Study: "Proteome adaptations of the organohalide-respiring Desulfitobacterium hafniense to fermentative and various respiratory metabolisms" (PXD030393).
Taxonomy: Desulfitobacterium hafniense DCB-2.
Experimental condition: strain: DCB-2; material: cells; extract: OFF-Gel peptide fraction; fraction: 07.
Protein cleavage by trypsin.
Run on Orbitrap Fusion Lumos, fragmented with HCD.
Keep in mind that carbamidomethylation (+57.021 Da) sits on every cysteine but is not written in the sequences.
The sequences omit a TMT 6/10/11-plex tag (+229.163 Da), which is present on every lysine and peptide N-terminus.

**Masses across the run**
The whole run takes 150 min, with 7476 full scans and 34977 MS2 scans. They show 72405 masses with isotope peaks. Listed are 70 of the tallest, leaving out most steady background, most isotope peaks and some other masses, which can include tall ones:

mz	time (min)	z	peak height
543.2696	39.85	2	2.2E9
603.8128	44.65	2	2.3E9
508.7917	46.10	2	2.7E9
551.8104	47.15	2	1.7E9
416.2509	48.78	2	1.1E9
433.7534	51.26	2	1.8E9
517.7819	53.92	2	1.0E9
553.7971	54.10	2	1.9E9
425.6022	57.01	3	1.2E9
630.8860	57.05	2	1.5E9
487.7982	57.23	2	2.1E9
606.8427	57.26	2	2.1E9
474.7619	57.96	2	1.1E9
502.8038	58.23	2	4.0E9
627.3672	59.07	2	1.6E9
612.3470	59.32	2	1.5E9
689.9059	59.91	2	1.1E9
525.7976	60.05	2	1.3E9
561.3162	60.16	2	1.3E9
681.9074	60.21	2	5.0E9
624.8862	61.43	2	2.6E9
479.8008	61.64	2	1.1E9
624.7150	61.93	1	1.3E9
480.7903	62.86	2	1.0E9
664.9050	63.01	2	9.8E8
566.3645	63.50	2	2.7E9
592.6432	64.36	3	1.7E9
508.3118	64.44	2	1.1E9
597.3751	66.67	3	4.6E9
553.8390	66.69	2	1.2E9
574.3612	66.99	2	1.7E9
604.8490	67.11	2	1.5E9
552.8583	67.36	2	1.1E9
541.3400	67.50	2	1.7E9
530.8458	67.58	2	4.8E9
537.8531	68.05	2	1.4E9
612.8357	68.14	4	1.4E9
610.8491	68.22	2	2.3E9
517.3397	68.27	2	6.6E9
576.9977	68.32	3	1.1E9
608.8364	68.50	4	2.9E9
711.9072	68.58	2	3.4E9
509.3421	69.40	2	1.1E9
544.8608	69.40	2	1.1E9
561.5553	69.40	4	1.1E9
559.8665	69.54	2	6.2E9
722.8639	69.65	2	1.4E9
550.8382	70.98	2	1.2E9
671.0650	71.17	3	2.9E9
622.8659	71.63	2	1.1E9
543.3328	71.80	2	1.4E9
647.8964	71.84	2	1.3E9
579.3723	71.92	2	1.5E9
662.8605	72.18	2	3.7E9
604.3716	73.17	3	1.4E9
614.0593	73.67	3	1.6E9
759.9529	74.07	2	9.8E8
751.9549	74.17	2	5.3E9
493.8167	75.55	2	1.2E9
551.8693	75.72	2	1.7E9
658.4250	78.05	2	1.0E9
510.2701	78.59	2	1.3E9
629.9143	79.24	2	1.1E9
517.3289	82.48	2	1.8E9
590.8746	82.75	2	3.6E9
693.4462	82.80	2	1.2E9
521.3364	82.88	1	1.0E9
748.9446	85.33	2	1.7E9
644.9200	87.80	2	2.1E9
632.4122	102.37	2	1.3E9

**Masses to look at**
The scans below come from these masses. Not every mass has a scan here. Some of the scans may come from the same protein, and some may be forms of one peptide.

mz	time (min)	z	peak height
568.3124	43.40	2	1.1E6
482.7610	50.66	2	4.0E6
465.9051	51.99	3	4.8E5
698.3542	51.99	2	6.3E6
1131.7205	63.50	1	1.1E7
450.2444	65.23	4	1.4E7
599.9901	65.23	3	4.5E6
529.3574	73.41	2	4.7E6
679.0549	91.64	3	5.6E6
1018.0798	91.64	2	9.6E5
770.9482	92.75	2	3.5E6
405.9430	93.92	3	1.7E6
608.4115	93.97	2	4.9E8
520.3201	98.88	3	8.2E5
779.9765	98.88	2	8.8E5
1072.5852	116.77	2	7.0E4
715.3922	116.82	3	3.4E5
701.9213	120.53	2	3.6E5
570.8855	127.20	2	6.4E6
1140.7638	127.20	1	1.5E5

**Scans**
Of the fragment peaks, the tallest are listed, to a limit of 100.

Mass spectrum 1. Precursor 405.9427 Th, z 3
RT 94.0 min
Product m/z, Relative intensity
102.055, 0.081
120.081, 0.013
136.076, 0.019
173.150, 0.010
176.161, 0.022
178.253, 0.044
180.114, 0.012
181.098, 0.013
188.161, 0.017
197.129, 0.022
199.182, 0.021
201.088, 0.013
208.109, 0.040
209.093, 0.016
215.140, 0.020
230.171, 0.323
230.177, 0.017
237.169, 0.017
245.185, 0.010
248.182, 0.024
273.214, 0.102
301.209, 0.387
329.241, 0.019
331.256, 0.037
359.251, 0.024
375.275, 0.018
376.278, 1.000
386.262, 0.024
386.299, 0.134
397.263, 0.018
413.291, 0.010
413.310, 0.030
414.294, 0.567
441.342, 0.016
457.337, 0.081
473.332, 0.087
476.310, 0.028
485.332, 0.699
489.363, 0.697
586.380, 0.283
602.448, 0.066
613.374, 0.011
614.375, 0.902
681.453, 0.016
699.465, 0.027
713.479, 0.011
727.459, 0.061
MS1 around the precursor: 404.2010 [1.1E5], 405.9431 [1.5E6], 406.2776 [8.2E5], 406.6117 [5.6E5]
Fragment annotation: 376.278 -> y1; 489.363 -> y2; 245.185 -> y2(2+); 602.448 -> y3; 301.209 -> b1; 414.294 -> b2; 485.332 -> b3; 614.375 -> b4; 727.459 -> b5; 359.251 -> y1-NH3; 713.479 -> y4-H2O; 273.214 -> a1; 386.299 -> a2; 457.337 -> a3; 586.380 -> a4; 699.465 -> a5; 201.088 -> internal-AE; 102.055 -> immonium E; 230.171 -> tag ion
Top hit: AIAEILK
Estimated confidence: likely
Other possibilities: ALAEILK (unlikely)
Mass alone cannot separate the I and L versions.
Protein: Small ribosomal subunit protein uS8 (rpsH, B8G1Y0)

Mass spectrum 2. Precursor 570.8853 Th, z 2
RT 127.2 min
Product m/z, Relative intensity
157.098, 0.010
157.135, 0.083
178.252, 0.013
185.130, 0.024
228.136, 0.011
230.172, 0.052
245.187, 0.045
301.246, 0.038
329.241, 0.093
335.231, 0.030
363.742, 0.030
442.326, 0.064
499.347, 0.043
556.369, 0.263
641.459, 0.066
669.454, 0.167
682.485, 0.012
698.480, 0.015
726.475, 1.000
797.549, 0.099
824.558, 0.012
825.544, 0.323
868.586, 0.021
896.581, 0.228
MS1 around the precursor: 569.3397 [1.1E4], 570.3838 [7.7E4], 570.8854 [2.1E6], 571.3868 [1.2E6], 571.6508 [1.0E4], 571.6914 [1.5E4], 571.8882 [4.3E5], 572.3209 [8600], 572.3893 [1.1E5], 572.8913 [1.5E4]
Fragment annotation: 245.187 -> y2; 329.241 -> b1; 442.326 -> b2; 499.347 -> b3; 556.369 -> b4; 669.454 -> b5; 726.475 -> b6; 825.544 -> b7; 896.581 -> b8; 301.246 -> a1; 641.459 -> a5; 698.480 -> a6; 797.549 -> a7; 868.586 -> a8; 157.098 -> internal-GV; 157.135 -> internal-AI-CO; 185.130 -> internal-AI; 228.136 -> internal-LGG; 230.172 -> tag ion
Top hit: VLGGLGVAIL
Estimated confidence: confident
Other possibilities: none
Protein: Small ribosomal subunit protein uS8 (rpsH, B8G1Y0)

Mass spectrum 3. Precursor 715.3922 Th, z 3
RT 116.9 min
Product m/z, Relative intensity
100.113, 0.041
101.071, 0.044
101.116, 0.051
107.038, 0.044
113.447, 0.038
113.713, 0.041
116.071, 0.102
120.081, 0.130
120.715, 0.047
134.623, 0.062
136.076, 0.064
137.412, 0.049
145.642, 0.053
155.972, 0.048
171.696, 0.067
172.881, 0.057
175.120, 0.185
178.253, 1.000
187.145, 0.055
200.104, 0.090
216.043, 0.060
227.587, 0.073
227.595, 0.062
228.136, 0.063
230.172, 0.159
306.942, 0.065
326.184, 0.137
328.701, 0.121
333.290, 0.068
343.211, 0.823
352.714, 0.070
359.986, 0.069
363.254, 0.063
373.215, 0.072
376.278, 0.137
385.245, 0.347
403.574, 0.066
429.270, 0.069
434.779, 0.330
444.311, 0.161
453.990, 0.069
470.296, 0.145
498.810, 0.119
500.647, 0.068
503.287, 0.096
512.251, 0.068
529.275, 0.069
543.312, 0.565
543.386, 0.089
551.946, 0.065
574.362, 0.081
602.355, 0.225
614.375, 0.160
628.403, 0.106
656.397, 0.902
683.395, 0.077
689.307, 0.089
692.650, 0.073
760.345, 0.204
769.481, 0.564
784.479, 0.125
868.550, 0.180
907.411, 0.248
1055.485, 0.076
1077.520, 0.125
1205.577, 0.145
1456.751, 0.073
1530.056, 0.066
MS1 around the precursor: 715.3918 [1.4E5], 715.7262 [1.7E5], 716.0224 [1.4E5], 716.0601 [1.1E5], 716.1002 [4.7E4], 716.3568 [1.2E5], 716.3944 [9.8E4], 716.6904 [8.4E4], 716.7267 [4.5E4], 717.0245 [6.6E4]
Fragment annotation: 175.120 -> y1; 343.211 -> y3; 529.275 -> y5; 689.307 -> y6; 760.345 -> y7; 907.411 -> y8; 1077.520 -> y10; 1205.577 -> y12; 429.270 -> b3; 543.312 -> b4; 656.397 -> b5; 769.481 -> b6; 868.550 -> b7; 326.184 -> y3-NH3; 512.251 -> y5-NH3; 628.403 -> a5; 200.104 -> internal-AGA; 228.136 -> internal-NI; 120.081 -> immonium F; 230.172 -> tag ion
Top hit: AGANILVAGAAVFACADPAR
Estimated confidence: confident
Other possibilities: none
Protein: Ribulose-phosphate 3-epimerase (rpe, B8FS70)

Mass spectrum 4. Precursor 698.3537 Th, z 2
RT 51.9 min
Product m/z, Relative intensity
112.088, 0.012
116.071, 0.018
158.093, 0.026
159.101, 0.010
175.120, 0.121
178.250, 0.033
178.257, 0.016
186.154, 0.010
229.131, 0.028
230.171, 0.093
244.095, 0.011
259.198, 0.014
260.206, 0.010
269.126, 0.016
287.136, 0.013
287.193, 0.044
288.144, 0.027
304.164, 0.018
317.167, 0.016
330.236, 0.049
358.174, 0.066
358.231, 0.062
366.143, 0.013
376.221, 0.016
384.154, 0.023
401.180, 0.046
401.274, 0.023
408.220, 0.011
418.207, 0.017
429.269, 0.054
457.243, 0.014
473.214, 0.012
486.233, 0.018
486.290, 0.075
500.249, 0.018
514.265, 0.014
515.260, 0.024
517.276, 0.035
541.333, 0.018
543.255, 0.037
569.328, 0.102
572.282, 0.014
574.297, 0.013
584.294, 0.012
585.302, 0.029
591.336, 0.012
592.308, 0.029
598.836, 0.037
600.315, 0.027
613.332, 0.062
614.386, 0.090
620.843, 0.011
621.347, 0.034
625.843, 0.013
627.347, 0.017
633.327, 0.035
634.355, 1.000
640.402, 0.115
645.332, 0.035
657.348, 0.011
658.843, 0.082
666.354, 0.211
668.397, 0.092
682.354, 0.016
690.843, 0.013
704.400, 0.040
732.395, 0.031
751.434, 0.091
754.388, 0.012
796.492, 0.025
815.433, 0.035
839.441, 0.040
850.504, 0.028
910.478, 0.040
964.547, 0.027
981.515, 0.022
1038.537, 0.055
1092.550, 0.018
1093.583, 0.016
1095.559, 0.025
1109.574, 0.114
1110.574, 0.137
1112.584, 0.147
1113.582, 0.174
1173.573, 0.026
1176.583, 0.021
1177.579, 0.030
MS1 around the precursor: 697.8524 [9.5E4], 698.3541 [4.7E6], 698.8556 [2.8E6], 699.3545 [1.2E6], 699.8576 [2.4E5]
Fragment annotation: 175.120 -> y1; 304.164 -> y2; 418.207 -> y3; 517.276 -> y4; 287.193 -> b1; 358.231 -> b2; 429.269 -> b3; 486.290 -> b4; 633.327 -> b5; 732.395 -> b6; 1092.550 -> b9; 158.093 -> y1-NH3; 287.136 -> y2-NH3; 401.180 -> y3-NH3; 500.249 -> y4-NH3; 600.315 -> y5-CH4SO; 569.328 -> b5-CH4SO; 668.397 -> b6-CH4SO; 815.433 -> b7-CH4SO; 259.198 -> a1; 330.236 -> a2; 401.274 -> a3; 704.400 -> a6; 666.354 -> precursor-CH4SO(2+); 112.088 -> immonium R-NH3; 230.171 -> tag ion
Top hit: GAAGM(+15.99)VM(+15.99)VNER
Estimated confidence: confident
Other possibilities: none
Protein: Uroporphyrinogen decarboxylase (URO-D) domain-containing protein (Dhaf_2932, B8FYN2)

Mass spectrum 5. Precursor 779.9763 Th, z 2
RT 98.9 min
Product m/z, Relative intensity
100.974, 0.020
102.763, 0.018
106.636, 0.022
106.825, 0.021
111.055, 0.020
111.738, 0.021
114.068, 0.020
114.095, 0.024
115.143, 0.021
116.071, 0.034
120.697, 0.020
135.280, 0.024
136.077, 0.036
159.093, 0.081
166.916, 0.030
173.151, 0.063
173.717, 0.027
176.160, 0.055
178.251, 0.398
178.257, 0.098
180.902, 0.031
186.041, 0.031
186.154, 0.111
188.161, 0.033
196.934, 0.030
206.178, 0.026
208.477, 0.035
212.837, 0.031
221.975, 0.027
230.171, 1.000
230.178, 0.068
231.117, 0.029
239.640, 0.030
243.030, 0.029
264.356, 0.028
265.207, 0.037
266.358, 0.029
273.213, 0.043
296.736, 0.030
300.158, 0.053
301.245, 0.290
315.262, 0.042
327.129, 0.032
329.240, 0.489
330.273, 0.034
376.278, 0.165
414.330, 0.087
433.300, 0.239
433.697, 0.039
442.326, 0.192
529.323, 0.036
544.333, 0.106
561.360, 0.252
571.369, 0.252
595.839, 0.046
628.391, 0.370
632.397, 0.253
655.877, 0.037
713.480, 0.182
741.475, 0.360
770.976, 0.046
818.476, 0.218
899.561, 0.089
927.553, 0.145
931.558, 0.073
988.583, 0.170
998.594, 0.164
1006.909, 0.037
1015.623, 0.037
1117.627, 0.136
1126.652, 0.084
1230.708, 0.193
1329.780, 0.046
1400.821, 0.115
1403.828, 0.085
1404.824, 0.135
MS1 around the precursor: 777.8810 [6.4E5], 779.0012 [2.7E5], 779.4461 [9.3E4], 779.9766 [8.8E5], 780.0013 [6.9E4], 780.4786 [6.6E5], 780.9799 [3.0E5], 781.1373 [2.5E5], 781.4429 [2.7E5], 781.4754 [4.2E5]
Fragment annotation: 376.278 -> y1; 433.300 -> y2; 561.360 -> y3; 632.397 -> y4; 818.476 -> y5; 931.558 -> y6; 988.583 -> y7; 1117.627 -> y8; 1230.708 -> y9; 329.240 -> b1; 442.326 -> b2; 571.369 -> b3; 628.391 -> b4; 741.475 -> b5; 927.553 -> b6; 998.594 -> b7; 1126.652 -> b8; 544.333 -> y3-NH3; 301.245 -> a1; 414.330 -> a2; 713.480 -> a5; 899.561 -> a6; 770.976 -> precursor-H2O(2+); 300.158 -> internal-IEG; 159.093 -> immonium W; 230.171 -> tag ion
Top hit: VIEGLWAQGK
Estimated confidence: confident
Other possibilities: none
Protein: Uroporphyrinogen decarboxylase (URO-D) domain-containing protein (Dhaf_2932, B8FYN2)

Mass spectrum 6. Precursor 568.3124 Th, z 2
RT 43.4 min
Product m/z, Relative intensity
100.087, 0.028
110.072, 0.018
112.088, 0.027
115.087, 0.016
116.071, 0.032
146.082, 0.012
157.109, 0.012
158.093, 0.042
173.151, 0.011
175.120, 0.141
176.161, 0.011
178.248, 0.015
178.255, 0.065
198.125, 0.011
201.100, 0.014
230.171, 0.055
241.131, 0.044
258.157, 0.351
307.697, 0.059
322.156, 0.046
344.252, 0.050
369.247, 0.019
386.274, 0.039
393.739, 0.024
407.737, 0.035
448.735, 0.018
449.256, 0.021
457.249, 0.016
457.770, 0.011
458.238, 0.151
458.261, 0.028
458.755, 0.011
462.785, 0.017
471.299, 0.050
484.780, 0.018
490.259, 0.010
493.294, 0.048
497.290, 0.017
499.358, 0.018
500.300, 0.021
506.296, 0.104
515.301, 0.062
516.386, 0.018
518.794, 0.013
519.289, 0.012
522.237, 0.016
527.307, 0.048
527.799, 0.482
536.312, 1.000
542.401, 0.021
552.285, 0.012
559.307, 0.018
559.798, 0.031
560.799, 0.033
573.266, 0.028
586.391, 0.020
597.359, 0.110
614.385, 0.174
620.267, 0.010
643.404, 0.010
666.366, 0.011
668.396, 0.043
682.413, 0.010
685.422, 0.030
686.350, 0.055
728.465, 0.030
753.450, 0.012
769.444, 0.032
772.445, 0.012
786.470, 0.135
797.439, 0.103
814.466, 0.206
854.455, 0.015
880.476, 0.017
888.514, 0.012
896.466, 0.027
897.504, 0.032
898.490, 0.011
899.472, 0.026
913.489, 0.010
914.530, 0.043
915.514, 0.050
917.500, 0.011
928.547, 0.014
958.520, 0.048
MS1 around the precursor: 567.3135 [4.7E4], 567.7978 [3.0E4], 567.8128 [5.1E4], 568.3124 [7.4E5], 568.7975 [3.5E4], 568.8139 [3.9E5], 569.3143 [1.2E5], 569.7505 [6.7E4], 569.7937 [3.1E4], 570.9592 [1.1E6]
Fragment annotation: 175.120 -> y1; 322.156 -> y2; 522.237 -> y4; 386.274 -> b1; 499.358 -> b2; 614.385 -> b3; 685.422 -> b4; 814.466 -> b5; 407.737 -> b5(2+); 157.109 -> y1-H2O; 158.093 -> y1-NH3; 258.157 -> y2-CH4SO; 458.238 -> y4-CH4SO; 573.266 -> y5-CH4SO; 686.350 -> y6-CH4SO; 597.359 -> b3-NH3; 668.396 -> b4-NH3; 797.439 -> b5-NH3; 897.504 -> b6-CH4SO; 586.391 -> a3; 786.470 -> a5; 536.312 -> precursor-CH4SO(2+); 559.307 -> precursor-H2O(2+); 559.798 -> precursor-NH3(2+); 112.088 -> immonium R-NH3; 230.171 -> tag ion
Top hit: RLDAEM(+15.99)R
Estimated confidence: confident
Other possibilities: none
Protein: Uncharacterized protein (Dhaf_2465, B8FU79)

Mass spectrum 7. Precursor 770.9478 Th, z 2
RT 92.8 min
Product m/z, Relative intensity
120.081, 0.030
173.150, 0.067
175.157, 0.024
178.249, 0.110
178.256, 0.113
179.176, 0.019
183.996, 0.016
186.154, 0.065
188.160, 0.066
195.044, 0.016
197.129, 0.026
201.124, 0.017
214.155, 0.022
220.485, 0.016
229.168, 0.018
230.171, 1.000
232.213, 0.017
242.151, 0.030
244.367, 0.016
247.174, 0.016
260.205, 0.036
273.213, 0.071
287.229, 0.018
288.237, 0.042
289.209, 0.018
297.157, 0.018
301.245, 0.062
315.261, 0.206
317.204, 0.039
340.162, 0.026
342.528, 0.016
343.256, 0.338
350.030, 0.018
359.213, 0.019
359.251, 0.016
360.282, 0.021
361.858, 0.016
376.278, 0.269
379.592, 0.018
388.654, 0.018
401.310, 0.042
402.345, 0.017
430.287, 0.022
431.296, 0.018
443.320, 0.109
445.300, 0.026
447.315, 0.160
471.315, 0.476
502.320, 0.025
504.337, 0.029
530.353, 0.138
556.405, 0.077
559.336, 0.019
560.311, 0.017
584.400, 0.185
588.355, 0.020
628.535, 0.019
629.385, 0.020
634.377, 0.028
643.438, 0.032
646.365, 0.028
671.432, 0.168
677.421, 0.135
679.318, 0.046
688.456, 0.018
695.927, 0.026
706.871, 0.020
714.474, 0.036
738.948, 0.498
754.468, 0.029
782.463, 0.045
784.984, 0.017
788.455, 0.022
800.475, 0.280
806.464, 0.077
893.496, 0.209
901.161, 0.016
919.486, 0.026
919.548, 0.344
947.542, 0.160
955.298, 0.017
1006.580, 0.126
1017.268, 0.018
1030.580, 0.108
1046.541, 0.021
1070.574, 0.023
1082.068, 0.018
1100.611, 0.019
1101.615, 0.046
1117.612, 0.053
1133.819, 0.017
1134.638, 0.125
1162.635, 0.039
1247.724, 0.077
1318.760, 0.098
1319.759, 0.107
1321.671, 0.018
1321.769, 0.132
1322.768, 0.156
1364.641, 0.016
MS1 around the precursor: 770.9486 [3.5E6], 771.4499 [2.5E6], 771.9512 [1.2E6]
Fragment annotation: 376.278 -> y1; 447.315 -> y2; 1070.574 -> y7; 343.256 -> b1; 471.315 -> b2; 584.400 -> b3; 671.432 -> b4; 800.475 -> b5; 947.542 -> b6; 359.251 -> y1-NH3; 430.287 -> y2-NH3; 530.353 -> y3-CH4SO; 677.421 -> y4-CH4SO; 806.464 -> y5-CH4SO; 893.496 -> y6-CH4SO; 1006.580 -> y7-CH4SO; 1134.638 -> y8-CH4SO; 782.463 -> b5-H2O; 1030.580 -> b7-CH4SO; 1101.615 -> b8-CH4SO; 315.261 -> a1; 443.320 -> a2; 556.405 -> a3; 643.438 -> a4; 919.548 -> a6; 738.948 -> precursor-CH4SO(2+); 120.081 -> immonium F; 230.171 -> tag ion
Top hit: LQLSEFM(+15.99)AK
Estimated confidence: probable
Other possibilities: none
Protein: Uroporphyrinogen decarboxylase (URO-D) domain-containing protein (Dhaf_2932, B8FYN2)

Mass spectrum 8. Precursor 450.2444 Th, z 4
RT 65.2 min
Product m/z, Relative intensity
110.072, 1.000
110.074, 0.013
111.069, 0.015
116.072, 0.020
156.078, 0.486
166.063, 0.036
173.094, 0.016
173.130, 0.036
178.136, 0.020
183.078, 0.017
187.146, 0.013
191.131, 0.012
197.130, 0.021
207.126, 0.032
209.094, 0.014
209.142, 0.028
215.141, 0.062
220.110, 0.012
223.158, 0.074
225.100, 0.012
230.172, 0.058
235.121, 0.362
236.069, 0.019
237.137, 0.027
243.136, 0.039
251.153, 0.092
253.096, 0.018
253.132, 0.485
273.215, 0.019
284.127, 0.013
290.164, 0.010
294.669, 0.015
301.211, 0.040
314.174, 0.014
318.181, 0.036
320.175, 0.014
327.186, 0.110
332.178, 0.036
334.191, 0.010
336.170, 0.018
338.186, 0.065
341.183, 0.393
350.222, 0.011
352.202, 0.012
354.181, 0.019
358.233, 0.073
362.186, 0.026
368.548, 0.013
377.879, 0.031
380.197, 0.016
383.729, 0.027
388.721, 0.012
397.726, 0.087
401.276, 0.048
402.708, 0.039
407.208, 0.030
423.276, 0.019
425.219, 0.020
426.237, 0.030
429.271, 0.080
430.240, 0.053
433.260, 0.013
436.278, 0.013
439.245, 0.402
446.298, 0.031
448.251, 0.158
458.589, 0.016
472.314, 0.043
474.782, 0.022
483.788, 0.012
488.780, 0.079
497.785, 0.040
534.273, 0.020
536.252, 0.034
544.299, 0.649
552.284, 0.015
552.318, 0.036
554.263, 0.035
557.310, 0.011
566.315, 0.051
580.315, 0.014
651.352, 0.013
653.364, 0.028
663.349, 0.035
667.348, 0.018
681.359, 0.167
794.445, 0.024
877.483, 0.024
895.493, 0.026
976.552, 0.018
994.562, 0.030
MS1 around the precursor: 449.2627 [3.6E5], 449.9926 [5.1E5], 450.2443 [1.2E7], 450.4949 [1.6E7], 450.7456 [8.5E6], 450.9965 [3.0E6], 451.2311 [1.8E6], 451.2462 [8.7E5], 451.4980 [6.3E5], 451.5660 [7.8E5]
Fragment annotation: 156.078 -> y1; 253.132 -> y2; 354.181 -> y3; 425.219 -> y4; 554.263 -> y5; 667.348 -> y6; 402.708 -> y7(2+); 301.211 -> b1; 358.233 -> b2; 429.271 -> b3; 544.299 -> b4; 681.359 -> b5; 341.183 -> b5(2+); 794.445 -> b6; 397.726 -> b6(2+); 895.493 -> b7; 448.251 -> b7(2+); 994.562 -> b8; 497.785 -> b8(2+); 566.315 -> b9(2+); 377.879 -> b9(3+); 458.589 -> b11(3+); 235.121 -> y2-H2O; 336.170 -> y3-H2O; 407.208 -> y4-H2O; 536.252 -> y5-H2O; 663.349 -> b5-H2O; 332.178 -> b5-H2O(2+); 388.721 -> b6-H2O(2+); 877.483 -> b7-H2O; 439.245 -> b7-H2O(2+); 976.552 -> b8-H2O; 488.780 -> b8-H2O(2+); 557.310 -> b9-H2O(2+); 273.215 -> a1; 401.276 -> a3; 653.364 -> a5; 173.094 -> internal-AT; 187.146 -> internal-IT-CO; 197.130 -> internal-IT-H2O; 209.142 -> internal-VH-CO; 215.141 -> internal-IT; 223.158 -> internal-HI-CO; 225.100 -> internal-DH-CO; 237.137 -> internal-VH; 243.136 -> internal-LE; 251.153 -> internal-HI; 253.096 -> internal-DH; 314.174 -> internal-LEA; 320.175 -> internal-TVH-H2O; 334.191 -> internal-HIT-H2O; 338.186 -> internal-TVH; 350.222 -> internal-VHL; 352.202 -> internal-HIT; 362.186 -> internal-HLE-H2O; 380.197 -> internal-HLE; 110.072 -> immonium H; 230.172 -> tag ion
Top hit: AGADHITVHLEATPH
Estimated confidence: confident
Other possibilities: none
Protein: Ribulose-phosphate 3-epimerase (rpe, B8FS70)

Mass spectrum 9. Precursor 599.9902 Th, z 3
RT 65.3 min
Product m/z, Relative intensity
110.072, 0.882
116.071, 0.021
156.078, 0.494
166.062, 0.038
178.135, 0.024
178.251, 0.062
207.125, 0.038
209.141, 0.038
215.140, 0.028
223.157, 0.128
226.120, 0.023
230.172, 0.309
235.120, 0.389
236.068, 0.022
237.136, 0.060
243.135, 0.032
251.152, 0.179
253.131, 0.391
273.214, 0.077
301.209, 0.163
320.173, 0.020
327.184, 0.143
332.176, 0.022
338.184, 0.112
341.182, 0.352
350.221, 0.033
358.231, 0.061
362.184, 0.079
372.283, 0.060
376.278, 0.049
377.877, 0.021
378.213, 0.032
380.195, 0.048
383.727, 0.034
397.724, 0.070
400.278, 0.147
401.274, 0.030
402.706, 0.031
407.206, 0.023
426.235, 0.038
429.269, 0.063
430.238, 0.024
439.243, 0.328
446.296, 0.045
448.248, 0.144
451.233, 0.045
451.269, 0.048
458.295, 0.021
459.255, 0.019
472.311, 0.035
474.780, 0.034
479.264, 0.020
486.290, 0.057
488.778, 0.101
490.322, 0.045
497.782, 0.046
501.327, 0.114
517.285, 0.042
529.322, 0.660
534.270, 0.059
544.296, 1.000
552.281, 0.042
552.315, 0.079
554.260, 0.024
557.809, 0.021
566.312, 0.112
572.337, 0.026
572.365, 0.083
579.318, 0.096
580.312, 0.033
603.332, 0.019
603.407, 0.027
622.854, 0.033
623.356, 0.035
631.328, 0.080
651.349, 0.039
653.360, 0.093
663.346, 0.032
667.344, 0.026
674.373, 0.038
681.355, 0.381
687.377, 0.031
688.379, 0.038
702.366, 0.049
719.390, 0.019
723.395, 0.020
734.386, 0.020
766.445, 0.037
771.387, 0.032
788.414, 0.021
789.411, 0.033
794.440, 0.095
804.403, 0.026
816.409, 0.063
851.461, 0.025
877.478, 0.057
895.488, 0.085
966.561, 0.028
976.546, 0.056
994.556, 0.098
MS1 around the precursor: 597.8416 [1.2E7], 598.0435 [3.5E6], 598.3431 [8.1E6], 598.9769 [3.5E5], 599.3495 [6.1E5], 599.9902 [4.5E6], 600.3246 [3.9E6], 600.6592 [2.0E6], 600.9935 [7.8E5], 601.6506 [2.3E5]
Same neutral mass as scan 8, in a different charge state and at about the same time. Shared peaks include scan 8's b8, b8(2+), b9(2+), y1, y2, y5, y6 and y7(2+).
Fragment annotation: 156.078 -> y1; 253.131 -> y2; 554.260 -> y5; 667.344 -> y6; 804.403 -> y7; 402.706 -> y7(2+); 301.209 -> b1; 358.231 -> b2; 429.269 -> b3; 544.296 -> b4; 681.355 -> b5; 341.182 -> b5(2+); 794.440 -> b6; 397.724 -> b6(2+); 895.488 -> b7; 448.248 -> b7(2+); 994.556 -> b8; 497.782 -> b8(2+); 566.312 -> b9(2+); 622.854 -> b10(2+); 687.377 -> b11(2+); 235.120 -> y2-H2O; 407.206 -> y4-H2O; 663.346 -> b5-H2O; 332.176 -> b5-H2O(2+); 877.478 -> b7-H2O; 439.243 -> b7-H2O(2+); 976.546 -> b8-H2O; 488.778 -> b8-H2O(2+); 273.214 -> a1; 401.274 -> a3; 653.360 -> a5; 766.445 -> a6; 966.561 -> a8; 209.141 -> internal-VH-CO; 215.140 -> internal-IT; 223.157 -> internal-HI-CO; 237.136 -> internal-VH; 243.135 -> internal-LE; 251.152 -> internal-HI; 320.173 -> internal-TVH-H2O; 338.184 -> internal-TVH; 350.221 -> internal-VHL; 362.184 -> internal-HLE-H2O; 380.195 -> internal-HLE; 451.233 -> internal-HLEA; 451.269 -> internal-HITV; 479.264 -> internal-VHLE; 110.072 -> immonium H; 230.172 -> tag ion; 623.356 -> b10(2+)+i
Top hit: AGADHITVHLEATPH
Estimated confidence: confident
Other possibilities: none
Protein: Ribulose-phosphate 3-epimerase (rpe, B8FS70)

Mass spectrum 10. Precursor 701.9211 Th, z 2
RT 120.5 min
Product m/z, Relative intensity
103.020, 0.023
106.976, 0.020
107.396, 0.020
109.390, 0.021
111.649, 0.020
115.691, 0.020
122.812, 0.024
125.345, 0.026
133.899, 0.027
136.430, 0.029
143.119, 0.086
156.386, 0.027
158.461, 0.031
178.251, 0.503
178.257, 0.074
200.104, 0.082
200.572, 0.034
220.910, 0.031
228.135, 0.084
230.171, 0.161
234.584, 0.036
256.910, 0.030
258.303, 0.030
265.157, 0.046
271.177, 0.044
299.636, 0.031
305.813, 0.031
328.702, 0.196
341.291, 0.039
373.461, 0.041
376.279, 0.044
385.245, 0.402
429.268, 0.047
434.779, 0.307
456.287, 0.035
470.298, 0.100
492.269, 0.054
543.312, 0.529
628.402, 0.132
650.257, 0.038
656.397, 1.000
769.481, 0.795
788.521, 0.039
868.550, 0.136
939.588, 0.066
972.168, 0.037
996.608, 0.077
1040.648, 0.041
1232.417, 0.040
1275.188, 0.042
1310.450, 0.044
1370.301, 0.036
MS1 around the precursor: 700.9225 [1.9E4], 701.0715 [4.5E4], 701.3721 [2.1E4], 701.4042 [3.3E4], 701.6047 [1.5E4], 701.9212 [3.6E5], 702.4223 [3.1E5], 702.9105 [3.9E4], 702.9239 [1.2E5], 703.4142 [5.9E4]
Against scan 3, the neutral mass is about 741.33 Da lighter. Shared peaks include scan 3's b3, b4, b5, b6 and b7.
Fragment annotation: 265.157 -> y2; 429.268 -> b3; 543.312 -> b4; 656.397 -> b5; 769.481 -> b6; 868.550 -> b7; 939.588 -> b8; 996.608 -> b9; 628.402 -> a5; 200.104 -> internal-AGA; 228.135 -> internal-NI; 230.171 -> tag ion
Top hit: AGANILVAGAAVF
Estimated confidence: confident
Other possibilities: none
Protein: Ribulose-phosphate 3-epimerase (rpe, B8FS70)

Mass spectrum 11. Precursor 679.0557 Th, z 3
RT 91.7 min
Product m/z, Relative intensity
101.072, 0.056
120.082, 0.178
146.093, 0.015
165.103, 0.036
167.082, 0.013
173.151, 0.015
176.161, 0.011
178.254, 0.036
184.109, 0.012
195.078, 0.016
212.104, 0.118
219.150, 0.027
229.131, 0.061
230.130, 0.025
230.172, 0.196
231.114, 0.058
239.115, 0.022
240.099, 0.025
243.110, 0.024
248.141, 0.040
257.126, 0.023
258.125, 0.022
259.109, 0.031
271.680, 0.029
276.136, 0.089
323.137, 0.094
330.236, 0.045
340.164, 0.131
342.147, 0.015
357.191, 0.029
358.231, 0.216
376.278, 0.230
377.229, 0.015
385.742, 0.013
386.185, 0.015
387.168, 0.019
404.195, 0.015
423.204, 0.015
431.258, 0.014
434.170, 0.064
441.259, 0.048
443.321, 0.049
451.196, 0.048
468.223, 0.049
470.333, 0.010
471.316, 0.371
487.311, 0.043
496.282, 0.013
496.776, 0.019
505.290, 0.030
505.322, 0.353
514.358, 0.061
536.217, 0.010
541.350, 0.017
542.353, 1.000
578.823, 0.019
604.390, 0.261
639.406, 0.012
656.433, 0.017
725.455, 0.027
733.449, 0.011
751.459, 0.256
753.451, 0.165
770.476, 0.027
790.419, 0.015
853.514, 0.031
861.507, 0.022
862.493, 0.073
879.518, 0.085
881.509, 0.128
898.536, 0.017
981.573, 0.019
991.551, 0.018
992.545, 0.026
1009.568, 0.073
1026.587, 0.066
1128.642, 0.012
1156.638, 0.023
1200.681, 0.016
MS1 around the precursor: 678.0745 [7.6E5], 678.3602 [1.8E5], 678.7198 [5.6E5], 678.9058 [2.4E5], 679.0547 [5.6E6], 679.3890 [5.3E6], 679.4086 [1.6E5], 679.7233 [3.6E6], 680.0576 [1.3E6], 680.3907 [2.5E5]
Fragment annotation: 376.278 -> y1; 505.322 -> y2; 604.390 -> y3; 751.459 -> y4; 879.518 -> y5; 1026.587 -> y6; 358.231 -> b1; 471.316 -> b2; 542.353 -> b3; 639.406 -> b4; 753.451 -> b5; 881.509 -> b6; 1009.568 -> b7; 1156.638 -> b8; 487.311 -> y2-H2O; 733.449 -> y4-H2O; 861.507 -> y5-H2O; 862.493 -> y5-NH3; 431.258 -> y5-H2O(2+); 505.290 -> y6-NH3(2+); 991.551 -> b7-H2O; 992.545 -> b7-NH3; 330.236 -> a1; 443.321 -> a2; 514.358 -> a3; 725.455 -> a5; 853.514 -> a6; 981.573 -> a7; 1128.642 -> a8; 184.109 -> internal-PN-CO; 212.104 -> internal-PN; 229.131 -> internal-QQ-CO; 243.110 -> internal-NQ; 248.141 -> internal-QF-CO; 257.126 -> internal-QQ; 276.136 -> internal-QF; 340.164 -> internal-PNQ; 404.195 -> internal-QQF; 423.204 -> internal-FQF; 468.223 -> internal-PNQQ; 101.072 -> immonium Q; 120.082 -> immonium F; 230.172 -> tag ion
Top hit: QLAPNQQFQFVEK
Estimated confidence: confident
Other possibilities: none
Protein: Uroporphyrinogen decarboxylase (URO-D) domain-containing protein (Dhaf_2932, B8FYN2)

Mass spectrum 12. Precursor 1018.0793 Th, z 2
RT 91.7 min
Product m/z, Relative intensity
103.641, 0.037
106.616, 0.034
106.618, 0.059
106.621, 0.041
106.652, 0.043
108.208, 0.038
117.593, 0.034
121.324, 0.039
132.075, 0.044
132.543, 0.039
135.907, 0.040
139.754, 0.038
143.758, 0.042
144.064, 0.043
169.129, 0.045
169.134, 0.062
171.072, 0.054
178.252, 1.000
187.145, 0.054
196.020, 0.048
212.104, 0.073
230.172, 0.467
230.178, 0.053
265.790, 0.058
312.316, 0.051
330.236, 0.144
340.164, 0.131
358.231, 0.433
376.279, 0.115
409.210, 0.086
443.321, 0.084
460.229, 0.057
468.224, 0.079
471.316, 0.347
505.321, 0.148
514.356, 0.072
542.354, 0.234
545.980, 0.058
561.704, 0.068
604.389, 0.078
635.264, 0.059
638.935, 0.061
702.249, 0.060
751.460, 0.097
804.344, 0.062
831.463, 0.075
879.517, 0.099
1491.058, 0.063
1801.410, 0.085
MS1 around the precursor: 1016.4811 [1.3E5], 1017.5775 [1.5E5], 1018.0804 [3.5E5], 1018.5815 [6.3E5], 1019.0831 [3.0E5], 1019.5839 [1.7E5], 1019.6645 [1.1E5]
Same neutral mass as scan 11, in a different charge state and at about the same time. The peaks in common include that scan's b1, b2, b3, y1, y2, y3, y4 and y5.
Fragment annotation: 376.279 -> y1; 505.321 -> y2; 604.389 -> y3; 751.460 -> y4; 879.517 -> y5; 358.231 -> b1; 471.316 -> b2; 542.354 -> b3; 330.236 -> a1; 443.321 -> a2; 514.356 -> a3; 340.164 -> internal-PNQ; 468.224 -> internal-PNQQ; 230.172 -> tag ion
Top hit: QLAPNQQFQFVEK
Estimated confidence: confident
Other possibilities: none
Protein: Uroporphyrinogen decarboxylase (URO-D) domain-containing protein (Dhaf_2932, B8FYN2)

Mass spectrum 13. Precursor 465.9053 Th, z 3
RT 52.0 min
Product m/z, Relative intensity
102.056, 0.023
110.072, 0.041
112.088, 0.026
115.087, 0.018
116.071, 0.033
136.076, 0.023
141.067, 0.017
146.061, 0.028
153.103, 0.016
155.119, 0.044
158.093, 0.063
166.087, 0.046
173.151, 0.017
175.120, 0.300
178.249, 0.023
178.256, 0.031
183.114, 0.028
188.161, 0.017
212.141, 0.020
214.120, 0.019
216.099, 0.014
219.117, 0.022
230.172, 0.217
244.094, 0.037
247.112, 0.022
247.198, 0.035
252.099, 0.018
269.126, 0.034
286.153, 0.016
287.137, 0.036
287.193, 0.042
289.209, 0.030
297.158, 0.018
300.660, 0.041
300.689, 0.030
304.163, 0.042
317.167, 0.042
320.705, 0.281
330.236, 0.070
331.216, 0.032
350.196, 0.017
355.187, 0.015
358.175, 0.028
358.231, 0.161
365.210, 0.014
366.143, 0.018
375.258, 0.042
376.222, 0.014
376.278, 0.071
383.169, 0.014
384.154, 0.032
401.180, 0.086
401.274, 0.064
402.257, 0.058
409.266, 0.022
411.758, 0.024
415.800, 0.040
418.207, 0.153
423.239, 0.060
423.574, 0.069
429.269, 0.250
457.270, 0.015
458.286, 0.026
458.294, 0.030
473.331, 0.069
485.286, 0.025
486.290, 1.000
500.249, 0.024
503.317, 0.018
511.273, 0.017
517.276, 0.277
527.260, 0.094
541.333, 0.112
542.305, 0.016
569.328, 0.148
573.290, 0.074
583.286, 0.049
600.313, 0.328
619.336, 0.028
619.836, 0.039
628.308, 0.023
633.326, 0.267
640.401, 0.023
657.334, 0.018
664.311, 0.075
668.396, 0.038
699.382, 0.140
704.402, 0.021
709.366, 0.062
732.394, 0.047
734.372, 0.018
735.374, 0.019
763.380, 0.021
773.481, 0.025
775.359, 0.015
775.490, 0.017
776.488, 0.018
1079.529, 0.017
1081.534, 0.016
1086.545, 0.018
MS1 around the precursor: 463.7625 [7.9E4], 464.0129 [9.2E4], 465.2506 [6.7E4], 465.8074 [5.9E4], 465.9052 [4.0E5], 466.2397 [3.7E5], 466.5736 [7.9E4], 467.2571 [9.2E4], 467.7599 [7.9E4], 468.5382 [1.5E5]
The same neutral mass as scan 4, in a different charge state and at about the same time. Recurring here: scan 4's b3, b4, b5, b6, y1, y2, y3 and y4.
Fragment annotation: 175.120 -> y1; 304.163 -> y2; 418.207 -> y3; 517.276 -> y4; 664.311 -> y5; 763.380 -> y6; 287.193 -> b1; 358.231 -> b2; 429.269 -> b3; 486.290 -> b4; 633.326 -> b5; 732.394 -> b6; 158.093 -> y1-NH3; 286.153 -> y2-H2O; 287.137 -> y2-NH3; 401.180 -> y3-NH3; 500.249 -> y4-NH3; 600.313 -> y5-CH4SO; 699.382 -> y6-CH4SO; 569.328 -> b5-CH4SO; 668.396 -> b6-CH4SO; 330.236 -> a2; 401.274 -> a3; 458.294 -> a4; 704.402 -> a6; 214.120 -> internal-VN; 216.099 -> internal-NE-CO; 219.117 -> internal-M(+15.99)V-CO; 244.094 -> internal-NE; 247.112 -> internal-M(+15.99)V; 102.056 -> immonium E; 112.088 -> immonium R-NH3; 230.172 -> tag ion
Top hit: GAAGM(+15.99)VM(+15.99)VNER
Estimated confidence: confident
Other possibilities: none
Protein: Uroporphyrinogen decarboxylase (URO-D) domain-containing protein (Dhaf_2932, B8FYN2)

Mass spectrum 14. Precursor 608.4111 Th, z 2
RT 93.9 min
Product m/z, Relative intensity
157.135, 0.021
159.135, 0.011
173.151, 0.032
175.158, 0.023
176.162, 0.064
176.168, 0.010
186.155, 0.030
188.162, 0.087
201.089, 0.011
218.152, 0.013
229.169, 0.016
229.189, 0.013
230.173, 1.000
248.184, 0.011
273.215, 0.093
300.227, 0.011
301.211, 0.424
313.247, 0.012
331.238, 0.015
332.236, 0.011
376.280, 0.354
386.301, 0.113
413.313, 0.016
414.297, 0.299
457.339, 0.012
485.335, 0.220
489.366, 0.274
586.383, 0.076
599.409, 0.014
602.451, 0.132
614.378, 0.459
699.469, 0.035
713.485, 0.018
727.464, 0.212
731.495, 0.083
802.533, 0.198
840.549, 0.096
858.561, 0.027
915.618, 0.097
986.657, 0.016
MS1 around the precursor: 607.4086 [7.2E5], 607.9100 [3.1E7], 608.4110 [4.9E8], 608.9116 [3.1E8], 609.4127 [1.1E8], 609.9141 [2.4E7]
Fragment annotation: 376.280 -> y1; 489.366 -> y2; 602.451 -> y3; 731.495 -> y4; 802.533 -> y5; 915.618 -> y6; 301.211 -> b1; 414.297 -> b2; 485.335 -> b3; 614.378 -> b4; 727.464 -> b5; 840.549 -> b6; 713.485 -> y4-H2O; 273.215 -> a1; 386.301 -> a2; 457.339 -> a3; 586.383 -> a4; 699.469 -> a5; 599.409 -> precursor-H2O(2+); 201.089 -> internal-AE; 230.173 -> tag ion
Top hit: AIAEILK
Estimated confidence: likely
Other possibilities: ALAEILK (unlikely)
Mass alone cannot separate the I and L versions.
Protein: Small ribosomal subunit protein uS8 (rpsH, B8G1Y0)

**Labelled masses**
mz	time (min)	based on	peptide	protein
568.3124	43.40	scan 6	RLDAEM(+15.99)R	Uncharacterized protein (B8FU79)
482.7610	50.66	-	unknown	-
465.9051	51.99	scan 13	GAAGM(+15.99)VM(+15.99)VNER	Uroporphyrinogen decarboxylase (URO-D) domain-containing protein (B8FYN2)
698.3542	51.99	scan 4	GAAGM(+15.99)VM(+15.99)VNER	Uroporphyrinogen decarboxylase (URO-D) domain-containing protein (B8FYN2)
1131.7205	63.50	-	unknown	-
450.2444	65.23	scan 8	AGADHITVHLEATPH	rpe
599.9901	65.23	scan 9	AGADHITVHLEATPH	rpe
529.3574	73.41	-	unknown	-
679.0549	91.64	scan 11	QLAPNQQFQFVEK	Uroporphyrinogen decarboxylase (URO-D) domain-containing protein (B8FYN2)
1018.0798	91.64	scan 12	QLAPNQQFQFVEK	Uroporphyrinogen decarboxylase (URO-D) domain-containing protein (B8FYN2)
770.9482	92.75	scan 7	LQLSEFM(+15.99)AK	Uroporphyrinogen decarboxylase (URO-D) domain-containing protein (B8FYN2)
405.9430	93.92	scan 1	AIAEILK (I or L uncertain)	rpsH
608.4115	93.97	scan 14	AIAEILK (I or L uncertain)	rpsH
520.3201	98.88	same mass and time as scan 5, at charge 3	VIEGLWAQGK	Uroporphyrinogen decarboxylase (URO-D) domain-containing protein (B8FYN2)
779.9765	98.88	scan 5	VIEGLWAQGK	Uroporphyrinogen decarboxylase (URO-D) domain-containing protein (B8FYN2)
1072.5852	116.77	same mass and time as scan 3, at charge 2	AGANILVAGAAVFACADPAR	rpe
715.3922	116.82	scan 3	AGANILVAGAAVFACADPAR	rpe
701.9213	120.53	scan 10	AGANILVAGAAVF	rpe
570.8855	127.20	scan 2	VLGGLGVAIL	rpsH
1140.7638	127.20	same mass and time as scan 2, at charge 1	VLGGLGVAIL	rpsH

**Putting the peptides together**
- Scans 1, 2 and 14: 2 peptides of Small ribosomal subunit protein uS8 (rpsH, B8G1Y0). These scans cover residues 35-41 and 97-106 of its 132 residues.
- Scans 3, 8, 9 and 10: 3 peptides of Ribulose-phosphate 3-epimerase (rpe, B8FS70). These scans cover residues 81-95 and 188-207 of its 224 residues.
- Scans 4, 5, 7, 11, 12 and 13: 4 peptides of Uroporphyrinogen decarboxylase (URO-D) domain-containing protein (Dhaf_2932, B8FYN2). These scans cover residues 37-45, 103-115, 161-171 and 276-285 of its 397 residues.